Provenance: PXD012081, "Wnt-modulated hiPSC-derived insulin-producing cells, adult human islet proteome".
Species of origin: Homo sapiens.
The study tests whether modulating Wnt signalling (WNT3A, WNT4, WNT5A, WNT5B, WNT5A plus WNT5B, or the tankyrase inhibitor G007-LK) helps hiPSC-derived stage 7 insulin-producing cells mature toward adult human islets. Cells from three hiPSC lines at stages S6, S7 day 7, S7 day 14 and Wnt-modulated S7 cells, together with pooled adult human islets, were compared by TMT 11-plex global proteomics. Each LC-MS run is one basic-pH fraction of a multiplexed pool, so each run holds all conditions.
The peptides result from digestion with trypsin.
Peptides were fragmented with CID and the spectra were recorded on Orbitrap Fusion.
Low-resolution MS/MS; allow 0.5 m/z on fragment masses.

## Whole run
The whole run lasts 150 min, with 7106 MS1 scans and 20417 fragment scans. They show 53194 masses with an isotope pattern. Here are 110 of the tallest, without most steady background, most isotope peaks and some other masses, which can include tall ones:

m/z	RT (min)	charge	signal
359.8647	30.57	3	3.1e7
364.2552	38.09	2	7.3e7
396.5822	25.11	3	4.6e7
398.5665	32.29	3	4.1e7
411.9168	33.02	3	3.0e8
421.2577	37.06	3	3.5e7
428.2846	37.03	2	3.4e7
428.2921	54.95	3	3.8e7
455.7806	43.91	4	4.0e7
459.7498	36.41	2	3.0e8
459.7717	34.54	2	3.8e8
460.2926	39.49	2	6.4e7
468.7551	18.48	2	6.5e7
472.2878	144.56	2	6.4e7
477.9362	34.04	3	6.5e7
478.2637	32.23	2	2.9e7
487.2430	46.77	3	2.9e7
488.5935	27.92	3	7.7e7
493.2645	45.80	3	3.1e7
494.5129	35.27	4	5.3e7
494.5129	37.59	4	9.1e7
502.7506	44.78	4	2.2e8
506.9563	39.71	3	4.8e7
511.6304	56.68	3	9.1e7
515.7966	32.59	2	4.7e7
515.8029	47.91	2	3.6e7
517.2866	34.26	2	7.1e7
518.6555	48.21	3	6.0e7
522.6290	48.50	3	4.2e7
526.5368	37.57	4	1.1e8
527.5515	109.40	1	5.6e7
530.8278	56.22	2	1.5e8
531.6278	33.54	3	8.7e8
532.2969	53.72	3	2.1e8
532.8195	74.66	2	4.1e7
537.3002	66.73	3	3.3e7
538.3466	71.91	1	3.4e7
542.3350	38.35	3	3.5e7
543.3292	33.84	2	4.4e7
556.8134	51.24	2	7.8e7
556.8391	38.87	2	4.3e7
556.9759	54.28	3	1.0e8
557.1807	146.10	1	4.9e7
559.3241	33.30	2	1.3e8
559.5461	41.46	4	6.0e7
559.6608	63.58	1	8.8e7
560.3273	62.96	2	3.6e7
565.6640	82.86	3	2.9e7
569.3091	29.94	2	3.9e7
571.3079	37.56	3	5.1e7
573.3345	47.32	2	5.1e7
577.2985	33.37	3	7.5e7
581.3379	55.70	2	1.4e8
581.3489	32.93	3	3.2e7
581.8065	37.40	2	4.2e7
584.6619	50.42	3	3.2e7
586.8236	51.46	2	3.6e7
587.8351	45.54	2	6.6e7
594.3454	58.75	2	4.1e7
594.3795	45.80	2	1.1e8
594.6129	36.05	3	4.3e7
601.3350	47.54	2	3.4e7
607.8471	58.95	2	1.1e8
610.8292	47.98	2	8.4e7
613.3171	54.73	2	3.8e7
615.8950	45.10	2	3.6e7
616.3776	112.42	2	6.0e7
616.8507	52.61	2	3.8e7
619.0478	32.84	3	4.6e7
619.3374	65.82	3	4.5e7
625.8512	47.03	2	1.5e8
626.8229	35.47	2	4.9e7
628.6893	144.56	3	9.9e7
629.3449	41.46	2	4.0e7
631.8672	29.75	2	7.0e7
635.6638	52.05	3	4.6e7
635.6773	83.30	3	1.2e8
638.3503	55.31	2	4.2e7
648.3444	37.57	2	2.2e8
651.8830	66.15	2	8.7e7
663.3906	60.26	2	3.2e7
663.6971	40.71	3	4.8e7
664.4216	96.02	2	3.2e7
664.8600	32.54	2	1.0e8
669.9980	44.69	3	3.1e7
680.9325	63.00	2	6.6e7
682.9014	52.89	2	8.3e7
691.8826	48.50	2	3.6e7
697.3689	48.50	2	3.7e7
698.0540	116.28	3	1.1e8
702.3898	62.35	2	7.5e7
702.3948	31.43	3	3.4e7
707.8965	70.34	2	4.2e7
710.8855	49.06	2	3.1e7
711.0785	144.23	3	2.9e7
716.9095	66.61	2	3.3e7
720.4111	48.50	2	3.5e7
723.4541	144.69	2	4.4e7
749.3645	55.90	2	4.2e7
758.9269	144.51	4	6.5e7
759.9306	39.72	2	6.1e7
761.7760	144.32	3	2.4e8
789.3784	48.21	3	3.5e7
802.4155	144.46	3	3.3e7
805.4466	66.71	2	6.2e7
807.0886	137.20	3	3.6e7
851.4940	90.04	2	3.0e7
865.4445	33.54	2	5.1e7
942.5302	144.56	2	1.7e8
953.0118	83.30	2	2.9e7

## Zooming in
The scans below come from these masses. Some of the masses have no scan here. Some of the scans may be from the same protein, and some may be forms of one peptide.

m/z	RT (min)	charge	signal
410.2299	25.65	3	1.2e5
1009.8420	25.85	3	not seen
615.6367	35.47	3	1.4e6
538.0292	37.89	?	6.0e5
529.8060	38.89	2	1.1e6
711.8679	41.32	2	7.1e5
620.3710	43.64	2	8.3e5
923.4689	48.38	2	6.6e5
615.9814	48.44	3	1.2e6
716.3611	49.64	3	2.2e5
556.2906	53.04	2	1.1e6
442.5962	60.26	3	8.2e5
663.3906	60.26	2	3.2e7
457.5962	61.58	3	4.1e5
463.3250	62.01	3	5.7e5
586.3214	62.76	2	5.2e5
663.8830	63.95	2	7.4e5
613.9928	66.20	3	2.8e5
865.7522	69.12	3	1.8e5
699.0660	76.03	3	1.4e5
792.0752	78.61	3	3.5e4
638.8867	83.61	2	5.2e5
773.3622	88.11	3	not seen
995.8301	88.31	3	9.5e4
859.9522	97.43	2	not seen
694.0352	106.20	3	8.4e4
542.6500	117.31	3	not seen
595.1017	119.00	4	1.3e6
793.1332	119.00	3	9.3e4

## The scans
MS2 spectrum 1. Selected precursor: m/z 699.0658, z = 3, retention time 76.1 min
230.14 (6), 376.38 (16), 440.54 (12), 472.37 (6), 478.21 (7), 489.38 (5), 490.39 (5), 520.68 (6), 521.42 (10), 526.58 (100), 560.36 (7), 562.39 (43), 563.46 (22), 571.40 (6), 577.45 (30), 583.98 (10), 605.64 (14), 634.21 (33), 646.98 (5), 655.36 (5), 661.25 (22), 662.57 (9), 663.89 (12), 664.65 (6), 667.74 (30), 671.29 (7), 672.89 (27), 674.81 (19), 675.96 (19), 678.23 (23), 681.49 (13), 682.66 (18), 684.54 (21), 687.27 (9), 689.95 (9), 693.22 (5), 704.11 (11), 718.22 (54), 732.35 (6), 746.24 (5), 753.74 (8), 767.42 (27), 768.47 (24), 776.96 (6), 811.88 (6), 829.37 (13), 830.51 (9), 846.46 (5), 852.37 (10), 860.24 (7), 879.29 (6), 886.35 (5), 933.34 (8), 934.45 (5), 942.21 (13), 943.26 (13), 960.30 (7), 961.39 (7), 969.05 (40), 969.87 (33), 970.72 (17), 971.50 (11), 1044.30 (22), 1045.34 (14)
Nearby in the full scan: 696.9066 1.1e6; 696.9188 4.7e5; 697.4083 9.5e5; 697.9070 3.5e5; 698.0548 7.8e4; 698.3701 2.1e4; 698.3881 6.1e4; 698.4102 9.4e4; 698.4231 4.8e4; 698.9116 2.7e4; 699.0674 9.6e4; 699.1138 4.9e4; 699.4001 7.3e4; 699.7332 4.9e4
Peaks accounted for: 562.39 [y(2) +WK(tmt)] | 661.25 [y(3) +V] | 829.37 [y(5) +PA] | 886.35 [y(6) +G] | 943.26 [y(7) +G] | 472.37 [y(7)++] | 1044.30 [y(8) +T] | 879.29 [b(3) +(tmt)-YK(tmt)E] | 526.58 [b(5)++ +GD] | 605.64 [b(7)++ +TG] | 634.21 [b(8)++ +G] | 682.66 [b(9)++ +P] | 718.22 [b(10)++ +A] | 767.42 [b(11)++ +V] | 860.24 [b(12)++ +W] | 830.51 [y(5) M+1] | 1045.34 [y(8) M+1]
Putative peptide: (tmt)-YK(tmt)EGDTGGPAVWK(tmt)
Chance of being right: 99%
Also possible: none

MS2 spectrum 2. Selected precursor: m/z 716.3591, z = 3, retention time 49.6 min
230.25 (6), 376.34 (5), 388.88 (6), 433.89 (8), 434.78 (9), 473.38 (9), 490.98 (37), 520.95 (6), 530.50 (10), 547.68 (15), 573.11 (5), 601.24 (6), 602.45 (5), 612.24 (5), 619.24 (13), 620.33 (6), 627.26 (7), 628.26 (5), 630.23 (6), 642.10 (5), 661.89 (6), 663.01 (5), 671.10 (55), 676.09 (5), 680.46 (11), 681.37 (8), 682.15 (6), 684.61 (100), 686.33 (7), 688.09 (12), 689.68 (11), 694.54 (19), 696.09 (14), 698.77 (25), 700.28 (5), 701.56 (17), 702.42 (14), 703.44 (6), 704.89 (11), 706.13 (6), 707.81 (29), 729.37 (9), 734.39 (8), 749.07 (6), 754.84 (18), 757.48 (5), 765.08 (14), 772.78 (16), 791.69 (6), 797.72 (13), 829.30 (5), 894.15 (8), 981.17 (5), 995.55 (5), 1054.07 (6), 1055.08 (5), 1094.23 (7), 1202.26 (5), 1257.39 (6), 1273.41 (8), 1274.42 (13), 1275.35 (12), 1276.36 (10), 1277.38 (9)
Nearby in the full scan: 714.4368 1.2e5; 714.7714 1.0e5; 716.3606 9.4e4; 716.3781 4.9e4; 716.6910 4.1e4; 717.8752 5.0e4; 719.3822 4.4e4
Peaks accounted for: 376.34 [y(1) +K(tmt)] | 619.24 [y(3) +EN] | 734.39 [y(4) +N(deam)] | 630.23 [b(4)] | 729.37 [b(5) +V] | 433.89 [b(6)++ +H] | 490.98 [b(7)++ +N] | 547.68 [b(8)++ +L] | 627.26 [b(9)++ +C(cam)] | 707.81 [b(10)++ +C(cam)] | 765.08 [b(11)++ +N(deam)] | 829.30 [b(12)++ +E] | 473.38 [y(2)-NH3] | 620.33 [y(3) M+1]
Putative peptide: (tmt)-AVETVHNLC(cam)C(cam)N(deam)ENK(tmt)
Chance of being right: 95%
Also possible: none

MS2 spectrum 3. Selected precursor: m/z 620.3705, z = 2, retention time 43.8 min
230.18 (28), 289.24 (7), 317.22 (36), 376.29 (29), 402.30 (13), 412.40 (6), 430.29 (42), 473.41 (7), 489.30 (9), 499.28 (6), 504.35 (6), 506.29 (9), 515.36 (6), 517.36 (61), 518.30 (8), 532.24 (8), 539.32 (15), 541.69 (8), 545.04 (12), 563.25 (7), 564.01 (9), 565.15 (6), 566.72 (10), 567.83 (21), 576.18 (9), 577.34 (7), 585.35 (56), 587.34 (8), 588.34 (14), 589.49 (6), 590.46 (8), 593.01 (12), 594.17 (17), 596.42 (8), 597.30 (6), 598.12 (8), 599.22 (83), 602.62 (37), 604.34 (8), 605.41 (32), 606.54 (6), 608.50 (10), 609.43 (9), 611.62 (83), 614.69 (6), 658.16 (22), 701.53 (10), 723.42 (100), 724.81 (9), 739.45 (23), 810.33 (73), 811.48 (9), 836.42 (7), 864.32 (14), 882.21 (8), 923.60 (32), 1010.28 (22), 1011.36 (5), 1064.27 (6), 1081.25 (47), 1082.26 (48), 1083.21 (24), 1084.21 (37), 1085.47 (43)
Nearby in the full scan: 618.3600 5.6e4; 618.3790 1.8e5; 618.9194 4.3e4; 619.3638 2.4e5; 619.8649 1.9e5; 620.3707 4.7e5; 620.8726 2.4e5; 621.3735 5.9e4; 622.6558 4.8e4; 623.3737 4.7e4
Peaks accounted for: 376.29 [y(1) +K(tmt)] | 539.32 [y(2) +Y] | 723.42 [y(4) +PS] | 810.33 [y(5) +S] | 923.60 [y(6) +I] | 317.22 [b(1) +(tmt)-S] | 430.29 [b(2) +I] | 517.36 [b(3) +S] | 701.53 [b(5) +PS] | 864.32 [b(6) +Y] | 412.40 [b(2)-H2O] | 499.28 [b(3)-H2O] | 596.42 [b(4)-H2O] | 289.24 [a(1)] | 402.30 [a(2)] | 489.30 [a(3)] | 836.42 [a(6)] | 611.62 [parent-H2O++] | 518.30 [b(3) M+1] | 811.48 [y(5) M+1]
Putative peptide: (tmt)-SISPSYK(tmt)
Chance of being right: 99%
Also possible: none

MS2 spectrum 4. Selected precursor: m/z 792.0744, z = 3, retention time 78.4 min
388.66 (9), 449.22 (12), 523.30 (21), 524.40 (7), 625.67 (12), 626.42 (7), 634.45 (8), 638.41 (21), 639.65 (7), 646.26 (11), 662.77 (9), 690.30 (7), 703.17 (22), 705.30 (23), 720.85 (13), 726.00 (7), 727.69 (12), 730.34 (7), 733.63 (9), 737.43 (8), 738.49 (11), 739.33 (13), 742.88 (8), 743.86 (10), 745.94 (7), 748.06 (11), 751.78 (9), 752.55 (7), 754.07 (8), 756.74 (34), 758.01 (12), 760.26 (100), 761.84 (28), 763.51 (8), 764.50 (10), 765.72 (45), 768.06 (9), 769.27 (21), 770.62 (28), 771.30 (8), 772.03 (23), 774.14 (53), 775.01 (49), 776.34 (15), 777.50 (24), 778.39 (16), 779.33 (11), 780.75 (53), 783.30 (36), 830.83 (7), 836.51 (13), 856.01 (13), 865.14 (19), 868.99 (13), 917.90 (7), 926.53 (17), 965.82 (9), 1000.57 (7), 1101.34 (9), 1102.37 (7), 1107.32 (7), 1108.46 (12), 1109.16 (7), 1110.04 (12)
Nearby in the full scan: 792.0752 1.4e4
Peaks accounted for: 523.30 [y(2) +FK(tmt)] | 638.41 [y(3) +D] | 634.45 [y(8)++] | 739.33 [y(10)++ +PL] | 836.51 [y(12)++ +PP] | 865.14 [y(13)++ +G] | 646.26 [b(4)] | 703.17 [b(5) +G] | 1107.32 [b(9)] | 868.99 [b(14)++] | 926.53 [b(15)++ +D] | 730.34 [y(10)-H2O++] | 524.40 [y(2) M+1]
Putative peptide: (tmt)-ESAEGPPPLYNTNHDFK(tmt)
Chance of being right: 90%
Also possible: none

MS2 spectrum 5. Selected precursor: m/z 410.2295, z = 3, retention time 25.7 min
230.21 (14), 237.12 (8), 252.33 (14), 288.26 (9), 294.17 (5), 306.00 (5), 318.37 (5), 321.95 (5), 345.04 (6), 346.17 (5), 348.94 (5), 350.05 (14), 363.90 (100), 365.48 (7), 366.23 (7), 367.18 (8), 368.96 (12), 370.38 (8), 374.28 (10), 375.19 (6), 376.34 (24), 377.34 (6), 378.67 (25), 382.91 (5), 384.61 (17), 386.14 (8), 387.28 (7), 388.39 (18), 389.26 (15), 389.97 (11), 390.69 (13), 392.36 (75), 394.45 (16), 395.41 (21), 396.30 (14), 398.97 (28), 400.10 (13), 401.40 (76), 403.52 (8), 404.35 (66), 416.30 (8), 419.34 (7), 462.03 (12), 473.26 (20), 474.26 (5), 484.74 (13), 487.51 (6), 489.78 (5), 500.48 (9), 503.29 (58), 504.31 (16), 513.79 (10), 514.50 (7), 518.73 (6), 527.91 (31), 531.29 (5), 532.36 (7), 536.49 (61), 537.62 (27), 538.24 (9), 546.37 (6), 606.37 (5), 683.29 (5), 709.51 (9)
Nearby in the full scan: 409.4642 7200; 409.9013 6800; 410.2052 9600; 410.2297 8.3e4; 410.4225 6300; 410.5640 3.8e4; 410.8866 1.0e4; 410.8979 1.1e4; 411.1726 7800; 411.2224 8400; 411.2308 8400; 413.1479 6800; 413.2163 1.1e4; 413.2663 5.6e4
Peaks accounted for: 503.29 [y(5)] | 252.33 [y(5)++] | 378.67 [y(7)++ +PR] | 416.30 [b(1) +(tmt)-W] | 473.26 [b(2) +G] | 363.90 [b(4)++ +PR] | 527.91 [b(8)++] | 404.35 [parent-H2O+++] | 474.26 [b(2) M+1] | 504.31 [y(5) M+1]
Putative peptide: (tmt)-WGPRPGSSR
Chance of being right: 95%
Also possible: none

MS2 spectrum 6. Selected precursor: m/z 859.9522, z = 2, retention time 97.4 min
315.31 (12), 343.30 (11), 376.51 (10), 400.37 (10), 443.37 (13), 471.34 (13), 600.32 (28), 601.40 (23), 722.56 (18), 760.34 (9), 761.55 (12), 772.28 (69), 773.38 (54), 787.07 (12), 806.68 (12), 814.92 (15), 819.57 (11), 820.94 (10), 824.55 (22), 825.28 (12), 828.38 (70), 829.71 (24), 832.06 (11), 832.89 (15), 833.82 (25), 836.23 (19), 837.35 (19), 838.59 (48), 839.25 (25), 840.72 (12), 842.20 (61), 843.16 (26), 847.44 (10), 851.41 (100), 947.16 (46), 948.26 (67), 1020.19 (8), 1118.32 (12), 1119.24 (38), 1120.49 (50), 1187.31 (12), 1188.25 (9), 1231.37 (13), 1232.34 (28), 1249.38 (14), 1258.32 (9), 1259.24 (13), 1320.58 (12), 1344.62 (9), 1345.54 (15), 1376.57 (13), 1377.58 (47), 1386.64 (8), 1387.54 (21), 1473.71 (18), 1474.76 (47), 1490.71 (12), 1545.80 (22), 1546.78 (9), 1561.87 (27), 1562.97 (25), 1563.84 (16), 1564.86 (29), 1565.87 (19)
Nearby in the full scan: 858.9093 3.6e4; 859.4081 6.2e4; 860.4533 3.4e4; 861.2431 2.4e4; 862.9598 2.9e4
Peaks accounted for: 947.16 [y(8)] | 1119.24 [y(10) +GD] | 1376.57 [y(13) +GAE] | 343.30 [b(1) +(tmt)-L] | 400.37 [b(2) +G] | 471.34 [b(3) +A] | 600.32 [b(4) +E] | 772.28 [b(6) +GD] | 1118.32 [b(9) +C(cam)SV] | 1344.62 [b(11) +LL] | 1473.71 [b(12) +E] | 315.31 [a(1)] | 443.37 [a(3)] | 1231.37 [b(10) or y(11)-NH3]
Putative peptide: (tmt)-LGAEGDC(cam)SVLLEAR
Chance of being right: 99%
Also possible: none

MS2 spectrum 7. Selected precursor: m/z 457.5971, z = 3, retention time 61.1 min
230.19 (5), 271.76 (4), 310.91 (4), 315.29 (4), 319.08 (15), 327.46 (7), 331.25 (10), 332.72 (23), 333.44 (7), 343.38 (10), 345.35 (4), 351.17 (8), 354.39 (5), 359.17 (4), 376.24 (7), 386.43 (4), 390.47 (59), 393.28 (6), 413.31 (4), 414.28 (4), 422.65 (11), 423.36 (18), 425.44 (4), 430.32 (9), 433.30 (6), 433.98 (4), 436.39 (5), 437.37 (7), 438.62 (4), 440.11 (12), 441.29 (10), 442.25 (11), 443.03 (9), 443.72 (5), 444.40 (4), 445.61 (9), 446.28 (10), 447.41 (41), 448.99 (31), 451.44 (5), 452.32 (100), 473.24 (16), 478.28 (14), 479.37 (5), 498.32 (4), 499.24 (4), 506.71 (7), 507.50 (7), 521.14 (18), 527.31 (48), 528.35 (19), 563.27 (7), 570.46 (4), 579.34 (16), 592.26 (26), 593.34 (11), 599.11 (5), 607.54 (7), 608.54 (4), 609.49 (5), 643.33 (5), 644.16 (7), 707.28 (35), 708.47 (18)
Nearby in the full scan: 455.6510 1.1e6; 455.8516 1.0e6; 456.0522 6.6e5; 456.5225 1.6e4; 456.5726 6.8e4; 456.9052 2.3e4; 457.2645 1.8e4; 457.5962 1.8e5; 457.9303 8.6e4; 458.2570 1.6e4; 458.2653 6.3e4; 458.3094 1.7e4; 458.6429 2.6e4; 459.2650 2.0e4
Peaks accounted for: 331.25 [y(3) +VGR] | 478.28 [y(4) +F] | 592.26 [y(5) +N] | 707.28 [y(6) +N(deam)] | 422.65 [y(7)++ +H] | 527.31 [b(3) +(tmt)-ILA] | 332.72 [b(4)++ +H] | 390.47 [b(5)++ +N(deam)] | 447.41 [b(6)++ +N] | 479.37 [y(4) M+1] | 528.35 [b(3) M+1] | 593.34 [y(5) M+1] | 708.47 [y(6) M+1]
Putative peptide: (tmt)-ILAHN(deam)NFVGR
Chance of being right: 85%
Also possible: (tmt)-ILAHNN(deam)FVGR (confidence 10%)
The peaks do not settle the modification site.

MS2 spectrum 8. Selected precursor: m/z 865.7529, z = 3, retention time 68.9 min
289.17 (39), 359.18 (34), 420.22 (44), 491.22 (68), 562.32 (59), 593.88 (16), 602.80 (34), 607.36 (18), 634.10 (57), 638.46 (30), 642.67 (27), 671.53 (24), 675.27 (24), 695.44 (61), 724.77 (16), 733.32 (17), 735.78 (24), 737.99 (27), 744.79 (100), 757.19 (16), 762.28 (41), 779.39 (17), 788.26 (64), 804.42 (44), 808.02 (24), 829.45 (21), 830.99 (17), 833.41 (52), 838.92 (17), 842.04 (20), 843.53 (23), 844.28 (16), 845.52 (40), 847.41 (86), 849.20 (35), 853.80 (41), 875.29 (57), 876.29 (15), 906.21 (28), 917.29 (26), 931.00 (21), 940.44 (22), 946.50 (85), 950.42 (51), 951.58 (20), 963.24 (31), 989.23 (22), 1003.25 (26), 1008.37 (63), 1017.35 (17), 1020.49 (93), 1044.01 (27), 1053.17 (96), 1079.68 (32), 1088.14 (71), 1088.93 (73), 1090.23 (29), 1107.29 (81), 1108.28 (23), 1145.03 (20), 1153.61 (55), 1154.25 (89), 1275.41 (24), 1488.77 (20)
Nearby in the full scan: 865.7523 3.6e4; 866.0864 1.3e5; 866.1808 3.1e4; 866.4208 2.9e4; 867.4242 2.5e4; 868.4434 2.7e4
Peaks accounted for: 289.17 [y(3) +GGR] | 420.22 [y(4) +M] | 491.22 [y(5) +A] | 562.32 [y(6) +A] | 675.27 [y(7) +L] | 762.28 [y(8) +S] | 1020.49 [y(12)] | 724.77 [y(18)++] | 359.18 [b(1) +(tmt)-E] | 733.32 [b(5)] | 804.42 [b(6) +A] | 946.50 [b(8) +AA] | 695.44 [b(15)++] | 1488.77 [b(16) +V] | 744.79 [b(16)++] | 788.26 [b(17)++ +S] | 845.52 [b(19)++ +GG] | 917.29 [b(21)++ +GS] | 1017.35 [b(23)++ +SL] | 1053.17 [b(24)++ +A] | 1088.93 [b(25)++ +A] | 1154.25 [b(26)++ +M] | 735.78 [b(16)-H2O++] | 779.39 [b(17)-H2O++] | 808.02 [b(18)-H2O++] | 1044.01 [b(24)-H2O++] | 1079.68 [b(25)-H2O++] | 1145.03 [b(26)-H2O++]
Putative peptide: (tmt)-EPGGYAAAGSGGAGGVSGGGSSLAAMGGR
Chance of being right: 99%
Also possible: none

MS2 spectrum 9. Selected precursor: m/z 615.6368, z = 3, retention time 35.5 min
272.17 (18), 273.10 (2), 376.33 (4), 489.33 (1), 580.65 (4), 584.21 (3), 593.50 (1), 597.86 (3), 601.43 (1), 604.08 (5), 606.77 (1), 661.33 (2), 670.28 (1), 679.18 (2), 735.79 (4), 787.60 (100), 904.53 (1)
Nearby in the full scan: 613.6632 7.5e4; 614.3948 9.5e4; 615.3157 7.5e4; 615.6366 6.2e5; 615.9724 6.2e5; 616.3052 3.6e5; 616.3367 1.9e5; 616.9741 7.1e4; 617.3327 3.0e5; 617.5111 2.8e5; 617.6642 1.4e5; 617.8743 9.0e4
Peaks accounted for: 272.17 [y(2) +PR] | 904.53 [b(7)] | 661.33 [b(11)++] | 787.60 [b(13)++ +HD]
Putative peptide: (tmt)-GTQASMVC(cam)GVTHDPR
Chance of being right: 60%
Also possible: none

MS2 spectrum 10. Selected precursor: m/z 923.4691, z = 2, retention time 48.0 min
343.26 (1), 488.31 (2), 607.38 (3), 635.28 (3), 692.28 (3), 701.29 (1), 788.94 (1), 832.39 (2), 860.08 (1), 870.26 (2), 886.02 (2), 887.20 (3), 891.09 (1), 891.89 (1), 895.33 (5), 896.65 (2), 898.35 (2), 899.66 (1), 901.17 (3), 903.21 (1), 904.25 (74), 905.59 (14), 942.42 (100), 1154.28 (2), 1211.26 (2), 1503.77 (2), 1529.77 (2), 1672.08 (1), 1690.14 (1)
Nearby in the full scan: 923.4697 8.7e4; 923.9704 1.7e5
Peaks accounted for: 701.29 [y(7)] | 942.42 [y(10) +PGS] | 635.28 [b(5)] | 692.28 [b(6) +G] | 904.25 [b(8) +PD] | 1503.77 [b(15)] | 887.20 [b(8)-NH3] | 607.38 [a(5)]
Putative peptide: (tmt)-SGGGFGPDPGSGTTVPAR
Chance of being right: 99%
Also possible: none

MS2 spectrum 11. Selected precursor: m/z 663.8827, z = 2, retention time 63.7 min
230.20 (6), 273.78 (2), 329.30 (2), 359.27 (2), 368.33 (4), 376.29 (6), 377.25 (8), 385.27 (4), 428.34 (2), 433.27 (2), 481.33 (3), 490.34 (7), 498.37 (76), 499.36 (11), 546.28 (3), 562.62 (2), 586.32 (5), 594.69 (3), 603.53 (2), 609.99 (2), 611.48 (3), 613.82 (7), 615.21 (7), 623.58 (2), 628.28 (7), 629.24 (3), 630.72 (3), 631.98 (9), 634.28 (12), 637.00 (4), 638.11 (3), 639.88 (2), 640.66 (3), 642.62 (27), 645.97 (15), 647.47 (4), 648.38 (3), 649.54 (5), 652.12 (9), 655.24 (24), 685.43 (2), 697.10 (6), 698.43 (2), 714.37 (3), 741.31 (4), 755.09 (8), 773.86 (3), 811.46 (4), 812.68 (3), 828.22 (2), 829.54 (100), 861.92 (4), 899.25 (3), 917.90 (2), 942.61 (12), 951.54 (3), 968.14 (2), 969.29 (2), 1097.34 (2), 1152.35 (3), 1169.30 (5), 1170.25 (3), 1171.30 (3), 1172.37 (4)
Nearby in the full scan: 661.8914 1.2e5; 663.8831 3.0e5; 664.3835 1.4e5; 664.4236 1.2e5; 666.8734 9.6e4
Peaks accounted for: 385.27 [y(3) +PLR] | 498.37 [y(4) +I] | 359.27 [b(1) +(tmt)-Q(deam)] | 714.37 [b(4) +QQV] | 829.54 [b(5) +D] | 942.61 [b(6) +I] | 368.33 [y(3)-NH3] | 481.33 [y(4)-NH3] | 951.54 [y(8)-NH3] | 811.46 [b(5)-H2O] | 655.24 [parent-H2O++] | 499.36 [y(4) M+1]
Putative peptide: (tmt)-Q(deam)QQVDIPLR
Chance of being right: 75%
Also possible: (tmt)-QQQ(deam)VDIPLR (confidence 10%); (tmt)-QQ(deam)QVDIPLR (confidence 10%)
The peaks do not settle the modification site.

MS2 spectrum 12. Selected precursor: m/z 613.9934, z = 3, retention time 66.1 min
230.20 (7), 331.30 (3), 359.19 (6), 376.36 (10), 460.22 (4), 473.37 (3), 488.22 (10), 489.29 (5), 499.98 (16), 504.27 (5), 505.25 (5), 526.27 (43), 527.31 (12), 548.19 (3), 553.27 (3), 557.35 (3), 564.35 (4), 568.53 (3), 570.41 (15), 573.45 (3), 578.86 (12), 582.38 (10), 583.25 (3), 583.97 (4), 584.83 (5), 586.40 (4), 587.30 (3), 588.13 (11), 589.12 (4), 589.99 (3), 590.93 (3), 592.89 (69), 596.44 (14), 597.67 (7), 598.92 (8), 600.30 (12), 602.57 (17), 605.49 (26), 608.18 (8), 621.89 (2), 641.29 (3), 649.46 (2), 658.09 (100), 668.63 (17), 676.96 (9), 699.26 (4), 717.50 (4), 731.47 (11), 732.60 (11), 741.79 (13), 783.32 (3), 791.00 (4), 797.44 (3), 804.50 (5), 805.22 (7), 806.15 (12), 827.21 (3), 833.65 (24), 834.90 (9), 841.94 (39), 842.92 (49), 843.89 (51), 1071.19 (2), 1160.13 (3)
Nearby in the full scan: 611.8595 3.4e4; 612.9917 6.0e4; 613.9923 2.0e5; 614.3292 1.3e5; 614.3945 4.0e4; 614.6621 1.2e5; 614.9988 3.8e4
Peaks accounted for: 526.27 [y(4)] | 641.29 [y(5) +D] | 499.98 [y(6)++ +K(tmt)] | 564.35 [y(7)++ +E] | 676.96 [y(9)++ +QP] | 741.79 [y(10)++ +E] | 359.19 [b(1) +(tmt)-E] | 488.22 [b(2) +E] | 600.30 [b(6)++] | 658.09 [b(7)++ +D] | 731.47 [b(8)++ +F] | 833.65 [b(10)++ +FG] | 331.30 [a(1)] | 460.22 [a(2)] | 489.29 [b(2) M+1] | 527.31 [y(4) M+1]
Putative peptide: (tmt)-EEQPEK(tmt)DFFGR
Chance of being right: 99%
Also possible: none

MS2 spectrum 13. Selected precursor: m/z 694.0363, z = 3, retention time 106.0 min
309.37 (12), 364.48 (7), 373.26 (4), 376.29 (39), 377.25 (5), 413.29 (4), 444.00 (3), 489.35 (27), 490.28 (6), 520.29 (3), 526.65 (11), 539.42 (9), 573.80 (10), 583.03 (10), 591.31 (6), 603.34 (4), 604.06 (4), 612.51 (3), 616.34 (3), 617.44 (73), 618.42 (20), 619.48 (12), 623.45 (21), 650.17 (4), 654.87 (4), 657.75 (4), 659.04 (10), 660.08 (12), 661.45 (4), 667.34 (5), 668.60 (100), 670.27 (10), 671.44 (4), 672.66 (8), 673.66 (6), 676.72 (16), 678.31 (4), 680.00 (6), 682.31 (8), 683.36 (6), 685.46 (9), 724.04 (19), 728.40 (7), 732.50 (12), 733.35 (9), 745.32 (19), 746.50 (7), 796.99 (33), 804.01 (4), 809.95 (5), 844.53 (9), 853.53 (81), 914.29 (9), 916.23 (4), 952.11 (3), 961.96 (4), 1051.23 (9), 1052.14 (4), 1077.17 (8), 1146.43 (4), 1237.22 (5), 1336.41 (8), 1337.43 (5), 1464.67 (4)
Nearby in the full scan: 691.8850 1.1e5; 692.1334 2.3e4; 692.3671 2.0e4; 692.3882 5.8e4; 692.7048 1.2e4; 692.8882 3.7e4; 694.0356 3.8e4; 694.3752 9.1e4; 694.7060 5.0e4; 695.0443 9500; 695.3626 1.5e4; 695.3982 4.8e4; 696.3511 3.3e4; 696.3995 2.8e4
Peaks accounted for: 376.29 [y(1) +K(tmt)] | 520.29 [y(3) +GS] | 617.44 [y(4) +P] | 309.37 [y(4)++] | 373.26 [y(5)++ +Q] | 591.31 [b(3) +(tmt)-DVF] | 678.31 [b(4) +S] | 1051.23 [b(7) +C(cam)NV] | 526.65 [b(7)++] | 668.60 [b(10)++ +GNL] | 732.50 [b(11)++ +Q] | 728.40 [y(5)-NH3] | 745.32 [y(5) or y(12)++] | 377.25 [y(1) M+1] | 618.42 [y(4) M+1] | 1052.14 [b(7) M+1]
Putative peptide: (tmt)-DVFSC(cam)NVGNLQPGSK(tmt)
Chance of being right: 99%
Also possible: none

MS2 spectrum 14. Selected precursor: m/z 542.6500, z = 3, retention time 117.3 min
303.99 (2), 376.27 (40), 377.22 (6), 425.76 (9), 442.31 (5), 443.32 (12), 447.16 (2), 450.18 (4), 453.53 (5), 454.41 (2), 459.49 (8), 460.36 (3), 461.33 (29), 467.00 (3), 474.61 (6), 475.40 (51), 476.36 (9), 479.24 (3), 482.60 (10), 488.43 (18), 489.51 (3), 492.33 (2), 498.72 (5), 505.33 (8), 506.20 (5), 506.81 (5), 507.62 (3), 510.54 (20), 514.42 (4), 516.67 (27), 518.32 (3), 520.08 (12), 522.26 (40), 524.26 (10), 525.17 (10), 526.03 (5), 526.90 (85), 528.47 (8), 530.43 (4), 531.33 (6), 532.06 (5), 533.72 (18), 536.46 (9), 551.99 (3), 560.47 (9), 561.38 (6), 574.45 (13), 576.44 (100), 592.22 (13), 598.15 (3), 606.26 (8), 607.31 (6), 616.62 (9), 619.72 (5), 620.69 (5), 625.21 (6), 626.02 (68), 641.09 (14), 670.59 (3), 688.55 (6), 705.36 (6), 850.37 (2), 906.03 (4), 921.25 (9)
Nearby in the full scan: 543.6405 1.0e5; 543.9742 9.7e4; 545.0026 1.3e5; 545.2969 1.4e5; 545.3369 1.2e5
Peaks accounted for: 376.27 [y(1) +K(tmt)] | 475.40 [y(2) +V] | 574.45 [y(3) +V] | 425.76 [b(6)++] | 461.33 [b(7)++ +A] | 526.90 [b(8)++ +M] | 576.44 [b(9)++ +V] | 626.02 [b(10)++ +V] | 377.22 [y(1) M+1] | 476.36 [y(2) M+1]
Putative peptide: (tmt)-ADVTYAAMVVK(tmt)
Chance of being right: 90%
Also possible: none

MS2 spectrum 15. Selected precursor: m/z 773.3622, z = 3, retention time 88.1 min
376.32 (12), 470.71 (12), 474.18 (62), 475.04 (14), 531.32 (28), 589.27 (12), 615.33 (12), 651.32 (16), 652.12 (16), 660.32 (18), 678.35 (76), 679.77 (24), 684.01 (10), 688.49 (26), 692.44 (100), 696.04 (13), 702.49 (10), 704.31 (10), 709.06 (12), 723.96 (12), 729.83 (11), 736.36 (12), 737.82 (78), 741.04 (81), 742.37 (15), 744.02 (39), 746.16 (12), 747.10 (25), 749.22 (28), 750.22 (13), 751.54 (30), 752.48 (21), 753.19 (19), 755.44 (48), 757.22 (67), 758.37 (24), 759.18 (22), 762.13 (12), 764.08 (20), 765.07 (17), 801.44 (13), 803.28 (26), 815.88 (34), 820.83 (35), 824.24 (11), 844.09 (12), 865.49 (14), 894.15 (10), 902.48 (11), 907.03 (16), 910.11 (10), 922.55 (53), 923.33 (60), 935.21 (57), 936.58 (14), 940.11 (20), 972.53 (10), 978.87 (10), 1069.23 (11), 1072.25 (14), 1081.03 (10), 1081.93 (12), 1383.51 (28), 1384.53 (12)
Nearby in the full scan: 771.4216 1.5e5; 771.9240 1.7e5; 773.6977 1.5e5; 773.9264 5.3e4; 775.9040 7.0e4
Peaks accounted for: 474.18 [y(4)] | 589.27 [y(5) +D] | 803.28 [y(7) +DV] | 470.71 [y(8)++ +H] | 615.33 [y(10)++ +C(cam)E] | 1383.51 [y(12) +PG] | 692.44 [y(12)++] | 820.83 [y(14)++ +PC(cam)] | 531.32 [b(3) +(tmt)-TTV] | 678.35 [b(4) +F] | 815.88 [b(12)++] | 865.49 [b(13)++ +V] | 922.55 [b(14)++ +D] | 660.32 [b(4)-H2O] | 749.22 [b(11)-H2O++] | 475.04 [y(4) M+1] | 1384.53 [y(12) M+1]
Putative peptide: (tmt)-TTVFPC(cam)PGC(cam)EHDVDLGER
Chance of being right: 99%
Also possible: none

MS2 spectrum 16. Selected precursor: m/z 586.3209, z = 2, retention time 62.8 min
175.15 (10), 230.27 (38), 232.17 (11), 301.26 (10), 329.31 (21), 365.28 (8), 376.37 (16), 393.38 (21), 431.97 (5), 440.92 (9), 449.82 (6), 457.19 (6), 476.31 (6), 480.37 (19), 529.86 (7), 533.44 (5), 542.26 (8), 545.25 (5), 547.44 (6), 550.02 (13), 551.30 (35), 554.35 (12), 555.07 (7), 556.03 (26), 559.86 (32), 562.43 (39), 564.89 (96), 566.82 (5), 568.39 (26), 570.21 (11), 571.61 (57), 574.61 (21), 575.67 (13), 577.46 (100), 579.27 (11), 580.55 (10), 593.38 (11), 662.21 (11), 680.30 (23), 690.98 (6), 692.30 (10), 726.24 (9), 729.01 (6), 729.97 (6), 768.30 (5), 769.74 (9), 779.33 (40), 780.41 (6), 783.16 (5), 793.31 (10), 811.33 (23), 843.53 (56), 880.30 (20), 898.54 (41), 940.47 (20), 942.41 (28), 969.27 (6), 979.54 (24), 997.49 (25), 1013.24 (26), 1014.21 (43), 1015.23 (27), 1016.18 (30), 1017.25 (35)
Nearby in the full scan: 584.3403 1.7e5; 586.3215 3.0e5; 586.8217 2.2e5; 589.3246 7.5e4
Peaks accounted for: 175.15 [y(1) +R] | 579.27 [y(5)] | 692.30 [y(6) +L] | 779.33 [y(7) +S] | 480.37 [b(2) +(tmt)-YS] | 593.38 [b(3) +L] | 680.30 [b(4) +S] | 811.33 [b(5) +M] | 898.54 [b(6) +S] | 997.49 [b(7) +V] | 793.31 [b(5)-H2O] | 880.30 [b(6)-H2O] | 979.54 [b(7)-H2O] | 365.28 [a(1)] | 577.46 [parent-H2O++] | 780.41 [y(7) M+1]
Putative peptide: (tmt)-YSLSMSVR
Chance of being right: 99%
Also possible: none

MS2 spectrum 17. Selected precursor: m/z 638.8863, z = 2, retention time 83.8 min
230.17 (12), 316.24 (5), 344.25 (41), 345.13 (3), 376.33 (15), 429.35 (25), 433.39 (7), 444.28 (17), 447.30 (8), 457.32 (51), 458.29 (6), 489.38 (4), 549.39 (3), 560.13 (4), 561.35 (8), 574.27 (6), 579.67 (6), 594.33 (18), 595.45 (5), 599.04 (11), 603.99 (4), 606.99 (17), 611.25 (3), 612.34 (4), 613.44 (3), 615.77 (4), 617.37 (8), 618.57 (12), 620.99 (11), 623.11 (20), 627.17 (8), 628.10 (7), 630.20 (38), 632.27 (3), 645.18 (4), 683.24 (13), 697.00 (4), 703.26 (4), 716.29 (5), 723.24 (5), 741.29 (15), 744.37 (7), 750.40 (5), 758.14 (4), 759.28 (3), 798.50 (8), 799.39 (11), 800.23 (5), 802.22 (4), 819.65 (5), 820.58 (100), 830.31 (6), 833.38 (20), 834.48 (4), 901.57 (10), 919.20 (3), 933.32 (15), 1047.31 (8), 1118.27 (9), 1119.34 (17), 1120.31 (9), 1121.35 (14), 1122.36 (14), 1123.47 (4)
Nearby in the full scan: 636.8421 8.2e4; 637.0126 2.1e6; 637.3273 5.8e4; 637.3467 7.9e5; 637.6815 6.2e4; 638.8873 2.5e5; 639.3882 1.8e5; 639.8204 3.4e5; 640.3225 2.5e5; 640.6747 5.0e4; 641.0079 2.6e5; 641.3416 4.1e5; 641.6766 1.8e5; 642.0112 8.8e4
Peaks accounted for: 376.33 [y(1) +K(tmt)] | 447.30 [y(2) +A] | 594.33 [y(3) +F] | 820.58 [y(5) +PE] | 344.25 [b(1) +(tmt)-N] | 457.32 [b(2) +L] | 683.24 [b(4) +PE] | 830.31 [b(5) +F] | 901.57 [b(6) +A] | 316.24 [a(1)] | 429.35 [a(2) or y(2)-H2O] | 630.20 [parent-H2O++] | 458.29 [b(2) M+1] | 595.45 [y(3) M+1]
Putative peptide: (tmt)-NLPEFAK(tmt)
Chance of being right: 99%
Also possible: none

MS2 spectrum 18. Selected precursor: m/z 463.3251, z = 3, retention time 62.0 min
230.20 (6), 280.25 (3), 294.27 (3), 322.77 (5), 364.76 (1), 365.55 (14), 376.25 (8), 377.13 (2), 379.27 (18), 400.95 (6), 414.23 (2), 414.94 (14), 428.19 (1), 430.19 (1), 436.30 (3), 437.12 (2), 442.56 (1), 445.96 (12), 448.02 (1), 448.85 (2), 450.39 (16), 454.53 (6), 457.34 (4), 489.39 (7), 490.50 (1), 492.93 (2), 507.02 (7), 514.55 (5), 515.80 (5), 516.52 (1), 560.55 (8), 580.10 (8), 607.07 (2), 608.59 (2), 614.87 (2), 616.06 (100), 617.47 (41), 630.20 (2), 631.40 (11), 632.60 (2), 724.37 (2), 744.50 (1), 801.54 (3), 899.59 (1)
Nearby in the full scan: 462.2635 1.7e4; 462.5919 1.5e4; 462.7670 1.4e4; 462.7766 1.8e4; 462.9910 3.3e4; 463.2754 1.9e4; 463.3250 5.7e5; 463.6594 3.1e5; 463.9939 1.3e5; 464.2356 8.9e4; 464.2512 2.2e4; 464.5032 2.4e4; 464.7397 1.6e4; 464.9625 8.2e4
Peaks accounted for: 376.25 [y(1) +K(tmt)] | 489.39 [y(2) +I] | 631.40 [y(4) +AA] | 744.50 [y(5) +L] | 801.54 [y(6) +G] | 294.27 [b(1)++ +(tmt)-K(tmt)] | 322.77 [b(2)++ +G] | 379.27 [b(3)++ +L] | 414.94 [b(4)++ +A] | 899.59 [b(5) +A] | 450.39 [b(5)++] | 507.02 [b(6)++ +I] | 457.34 [parent-H2O+++] | 377.13 [y(1) M+1] | 490.50 [y(2) M+1] | 632.60 [y(4) M+1]
Putative peptide: (tmt)-K(tmt)GLAAIK(tmt)
Chance of being right: 99%
Also possible: none

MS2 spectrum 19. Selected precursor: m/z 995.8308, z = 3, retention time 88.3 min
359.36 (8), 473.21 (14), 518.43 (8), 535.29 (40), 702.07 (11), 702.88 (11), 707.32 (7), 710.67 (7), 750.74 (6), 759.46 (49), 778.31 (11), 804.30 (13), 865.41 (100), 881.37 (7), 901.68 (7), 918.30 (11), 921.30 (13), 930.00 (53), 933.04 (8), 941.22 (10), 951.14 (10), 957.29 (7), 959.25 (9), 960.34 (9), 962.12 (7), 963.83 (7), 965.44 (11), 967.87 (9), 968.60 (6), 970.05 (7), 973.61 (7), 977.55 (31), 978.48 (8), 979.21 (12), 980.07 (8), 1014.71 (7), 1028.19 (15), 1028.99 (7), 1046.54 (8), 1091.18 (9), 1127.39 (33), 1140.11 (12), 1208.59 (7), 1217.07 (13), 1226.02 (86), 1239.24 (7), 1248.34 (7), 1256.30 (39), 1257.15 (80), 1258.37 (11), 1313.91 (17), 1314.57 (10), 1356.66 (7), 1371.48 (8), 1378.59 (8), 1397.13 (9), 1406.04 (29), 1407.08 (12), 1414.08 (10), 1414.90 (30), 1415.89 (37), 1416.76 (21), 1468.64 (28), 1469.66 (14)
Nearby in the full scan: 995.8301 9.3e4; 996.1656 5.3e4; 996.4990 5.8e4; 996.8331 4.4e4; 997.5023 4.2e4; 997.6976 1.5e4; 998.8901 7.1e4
Peaks accounted for: 535.29 [y(4)] | 707.32 [y(6) +GD] | 778.31 [y(7) +A] | 941.22 [y(8) +Y] | 1028.19 [y(9) +S] | 1127.39 [y(10) +V] | 1256.30 [y(11) +E] | 1371.48 [y(12) +D] | 1468.64 [y(13) +P] | 1208.59 [y(20)++] | 1257.15 [y(21)++ +P] | 1313.91 [y(22)++ +N] | 359.36 [b(1) +(tmt)-E] | 473.21 [b(2) +N] | 804.30 [b(5) +PYA] | 918.30 [b(6) +N] | 1046.54 [b(8) +AG] | 759.46 [b(10)++ +K(tmt)N] | 865.41 [b(12)++ +PD] | 930.00 [b(13)++ +E] | 979.21 [b(14)++ +V] | 1140.11 [b(17)++ +SYA] | 1226.02 [b(19)++ +GD] | 1356.66 [b(21)++ +NF] | 1406.04 [b(22)++ +V] | 1217.07 [b(19)-H2O++] | 1397.13 [b(22)-H2O++] | 1469.66 [y(13) M+1]
Putative peptide: (tmt)-ENPYANAGK(tmt)NPDEVSYAGDNFVR
Chance of being right: 99%
Also possible: none

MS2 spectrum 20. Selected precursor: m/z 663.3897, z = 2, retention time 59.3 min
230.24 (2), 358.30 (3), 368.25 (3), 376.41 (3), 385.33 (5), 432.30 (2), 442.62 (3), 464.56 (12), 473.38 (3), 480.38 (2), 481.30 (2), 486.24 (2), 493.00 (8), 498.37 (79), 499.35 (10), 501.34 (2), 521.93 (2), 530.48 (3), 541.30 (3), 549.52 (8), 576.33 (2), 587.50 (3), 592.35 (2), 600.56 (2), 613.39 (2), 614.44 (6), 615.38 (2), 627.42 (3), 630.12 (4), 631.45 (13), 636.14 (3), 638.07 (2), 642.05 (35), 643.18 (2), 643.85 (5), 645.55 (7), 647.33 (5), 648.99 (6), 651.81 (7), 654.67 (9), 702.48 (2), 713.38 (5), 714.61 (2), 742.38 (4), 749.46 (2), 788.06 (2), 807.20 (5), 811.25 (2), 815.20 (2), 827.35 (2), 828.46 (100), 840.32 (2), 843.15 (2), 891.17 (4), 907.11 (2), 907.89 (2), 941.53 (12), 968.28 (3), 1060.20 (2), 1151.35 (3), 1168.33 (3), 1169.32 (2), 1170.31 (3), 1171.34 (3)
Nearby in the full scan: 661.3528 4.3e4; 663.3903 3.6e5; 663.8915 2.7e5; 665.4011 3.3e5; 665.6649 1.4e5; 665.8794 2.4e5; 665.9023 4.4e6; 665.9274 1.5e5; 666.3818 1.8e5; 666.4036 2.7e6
Peaks accounted for: 385.33 [y(3) +PLR] | 498.37 [y(4) +I] | 613.39 [y(5) +D] | 358.30 [b(1) +(tmt)-Q] | 486.24 [b(2) +Q] | 614.44 [b(3) +Q] | 713.38 [b(4) +V] | 828.46 [b(5) +D] | 941.53 [b(6) +I] | 368.25 [y(3)-NH3] | 654.67 [parent-H2O++] | 499.35 [y(4) M+1] | 615.38 [b(3) M+1]
Putative peptide: (tmt)-QQQVDIPLR
Chance of being right: 99%
Also possible: none

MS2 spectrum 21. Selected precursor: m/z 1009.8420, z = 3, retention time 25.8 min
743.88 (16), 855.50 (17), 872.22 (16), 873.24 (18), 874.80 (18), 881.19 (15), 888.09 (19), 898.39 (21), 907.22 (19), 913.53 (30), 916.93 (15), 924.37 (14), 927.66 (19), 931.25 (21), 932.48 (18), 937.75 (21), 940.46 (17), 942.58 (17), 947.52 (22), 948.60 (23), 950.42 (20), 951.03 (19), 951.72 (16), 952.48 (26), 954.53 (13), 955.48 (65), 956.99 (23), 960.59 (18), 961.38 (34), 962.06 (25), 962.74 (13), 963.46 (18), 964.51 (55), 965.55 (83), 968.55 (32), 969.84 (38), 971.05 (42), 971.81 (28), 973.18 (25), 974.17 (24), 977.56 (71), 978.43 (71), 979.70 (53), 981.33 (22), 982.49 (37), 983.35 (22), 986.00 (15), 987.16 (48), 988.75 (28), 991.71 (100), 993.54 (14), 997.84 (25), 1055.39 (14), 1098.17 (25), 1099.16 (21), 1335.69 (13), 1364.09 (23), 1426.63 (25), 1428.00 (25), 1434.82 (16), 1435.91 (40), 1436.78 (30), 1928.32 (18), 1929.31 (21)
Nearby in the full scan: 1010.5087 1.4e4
Peaks accounted for: 873.24 [y(20)++] | 916.93 [y(21)++ +S] | 1364.09 [y(32)++] | 1426.63 [b(15)] | 913.53 [b(22)++] | 956.99 [b(23)++ +S] | 898.39 [a(9)] | 743.88 [y(16)++ or y(26)+++] | 855.50 [b(8) or y(6)-NH3]
Putative peptide: (tmt)-AGPNTAGGAATPSSGGGGGGGGSGGGAGGERPK(tmt) picked at isotope +1
Chance of being right: 80%
Also possible: none

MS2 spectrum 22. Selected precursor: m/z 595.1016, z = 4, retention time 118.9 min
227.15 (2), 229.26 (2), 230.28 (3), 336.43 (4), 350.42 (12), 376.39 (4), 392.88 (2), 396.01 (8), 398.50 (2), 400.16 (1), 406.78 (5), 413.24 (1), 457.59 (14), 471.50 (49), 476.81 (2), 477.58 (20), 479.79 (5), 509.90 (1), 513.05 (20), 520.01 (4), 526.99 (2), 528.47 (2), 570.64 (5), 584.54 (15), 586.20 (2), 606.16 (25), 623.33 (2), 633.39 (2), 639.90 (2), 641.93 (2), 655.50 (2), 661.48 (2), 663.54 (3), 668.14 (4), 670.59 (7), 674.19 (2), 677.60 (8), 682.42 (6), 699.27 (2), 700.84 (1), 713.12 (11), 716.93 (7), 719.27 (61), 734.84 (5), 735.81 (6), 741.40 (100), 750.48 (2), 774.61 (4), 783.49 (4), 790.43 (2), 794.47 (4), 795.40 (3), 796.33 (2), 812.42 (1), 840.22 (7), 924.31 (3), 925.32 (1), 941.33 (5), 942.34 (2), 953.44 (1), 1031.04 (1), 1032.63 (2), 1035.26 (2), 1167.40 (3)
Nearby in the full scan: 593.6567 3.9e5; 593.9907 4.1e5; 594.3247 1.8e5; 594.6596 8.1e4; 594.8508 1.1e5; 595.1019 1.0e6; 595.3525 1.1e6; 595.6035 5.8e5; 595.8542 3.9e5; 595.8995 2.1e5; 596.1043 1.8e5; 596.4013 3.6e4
Peaks accounted for: 376.39 [y(1) +K(tmt)] | 396.01 [y(3)++ +GK(tmt)] | 477.58 [y(4)++ +Y] | 513.05 [y(5)++ +A] | 606.16 [y(6)++ +W] | 670.59 [y(7)++ +E] | 719.27 [y(8)++ +P] | 783.49 [y(9)++ +E] | 840.22 [y(10)++ +I] | 457.59 [b(2) +(tmt)-AR] | 570.64 [b(3) +L] | 350.42 [b(4)++ +E] | 471.50 [b(6)++ +IE] | 520.01 [b(7)++ +P] | 584.54 [b(8)++ +E] | 677.60 [b(9)++ +W] | 713.12 [b(10)++ +A] | 774.61 [y(9)-H2O++]
Putative peptide: (tmt)-ARLEIEPEWAYGK(tmt)K(tmt)
Chance of being right: 99%
Also possible: none

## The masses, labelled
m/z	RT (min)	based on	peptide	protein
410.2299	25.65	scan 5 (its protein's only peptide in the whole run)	(tmt)-WGPRPGSSR	PRRC2A (rests on one peptide)
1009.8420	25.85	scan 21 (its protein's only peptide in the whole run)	(tmt)-AGPNTAGGAATPSSGGGGGGGGSGGGAGGERPK(tmt) picked at isotope +1 (uncertain)	KIF3C, if the peptide is right (rests on one peptide)
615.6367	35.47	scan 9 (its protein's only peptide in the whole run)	(tmt)-GTQASMVC(cam)GVTHDPR (uncertain)	SDK2, if the peptide is right (rests on one peptide)
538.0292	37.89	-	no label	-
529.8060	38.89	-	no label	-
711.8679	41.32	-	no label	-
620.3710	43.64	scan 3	(tmt)-SISPSYK(tmt)	TTC13
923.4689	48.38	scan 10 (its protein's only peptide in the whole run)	(tmt)-SGGGFGPDPGSGTTVPAR	SENP3 (rests on one peptide)
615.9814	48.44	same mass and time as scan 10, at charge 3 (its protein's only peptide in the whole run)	(tmt)-SGGGFGPDPGSGTTVPAR	SENP3 (rests on one peptide)
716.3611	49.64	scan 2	(tmt)-AVETVHNLC(cam)C(cam)N(deam)ENK(tmt)	NELFCD
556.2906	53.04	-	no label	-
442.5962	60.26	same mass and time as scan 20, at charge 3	(tmt)-QQQVDIPLR	IGF2BP1
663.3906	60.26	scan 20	(tmt)-QQQVDIPLR	IGF2BP1
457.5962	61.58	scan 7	(tmt)-ILAHN(deam)NFVGR (site uncertain)	IGF2BP1 (or a close relative)
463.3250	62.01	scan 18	(tmt)-K(tmt)GLAAIK(tmt)	GART
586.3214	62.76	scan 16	(tmt)-YSLSMSVR	TRAPPC8
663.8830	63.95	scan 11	(tmt)-Q(deam)QQVDIPLR (site uncertain)	IGF2BP1
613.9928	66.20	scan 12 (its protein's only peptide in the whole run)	(tmt)-EEQPEK(tmt)DFFGR	CHTF18 (rests on one peptide)
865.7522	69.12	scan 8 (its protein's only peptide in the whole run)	(tmt)-EPGGYAAAGSGGAGGVSGGGSSLAAMGGR	GATA6 (rests on one peptide)
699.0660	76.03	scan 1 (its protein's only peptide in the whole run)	(tmt)-YK(tmt)EGDTGGPAVWK(tmt)	IRF9 (rests on one peptide)
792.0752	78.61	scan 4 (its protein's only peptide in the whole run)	(tmt)-ESAEGPPPLYNTNHDFK(tmt)	FOXJ2 (rests on one peptide)
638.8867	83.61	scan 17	(tmt)-NLPEFAK(tmt)	NELFCD
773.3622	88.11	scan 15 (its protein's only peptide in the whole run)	(tmt)-TTVFPC(cam)PGC(cam)EHDVDLGER	TRIM36 (rests on one peptide)
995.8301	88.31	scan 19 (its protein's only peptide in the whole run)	(tmt)-ENPYANAGK(tmt)NPDEVSYAGDNFVR	SLU7 (rests on one peptide)
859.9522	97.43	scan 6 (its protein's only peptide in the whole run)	(tmt)-LGAEGDC(cam)SVLLEAR	SYNJ2 (rests on one peptide)
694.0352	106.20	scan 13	(tmt)-DVFSC(cam)NVGNLQPGSK(tmt)	VWA5A
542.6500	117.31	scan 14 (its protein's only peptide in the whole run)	(tmt)-ADVTYAAMVVK(tmt)	IDUA (rests on one peptide)
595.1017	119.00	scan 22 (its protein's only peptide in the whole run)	(tmt)-ARLEIEPEWAYGK(tmt)K(tmt)	FKBP3 (rests on one peptide)
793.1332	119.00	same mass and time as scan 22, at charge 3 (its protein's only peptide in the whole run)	(tmt)-ARLEIEPEWAYGK(tmt)K(tmt)	FKBP3 (rests on one peptide)

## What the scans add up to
- Scans 2 and 17: 2 peptides of Negative elongation factor C/D (NELFCD, Q8IXH7). These scans cover residues 223-229 and 389-402 of its 590 residues.
- Scans 7, 11 and 20: 2 peptides of Insulin-like growth factor 2 mRNA-binding protein 1 (IGF2BP1, Q9NZI8). These scans cover residues 191-199 and 281-290 of its 577 residues. 1 of the peptides could also come from a close relative.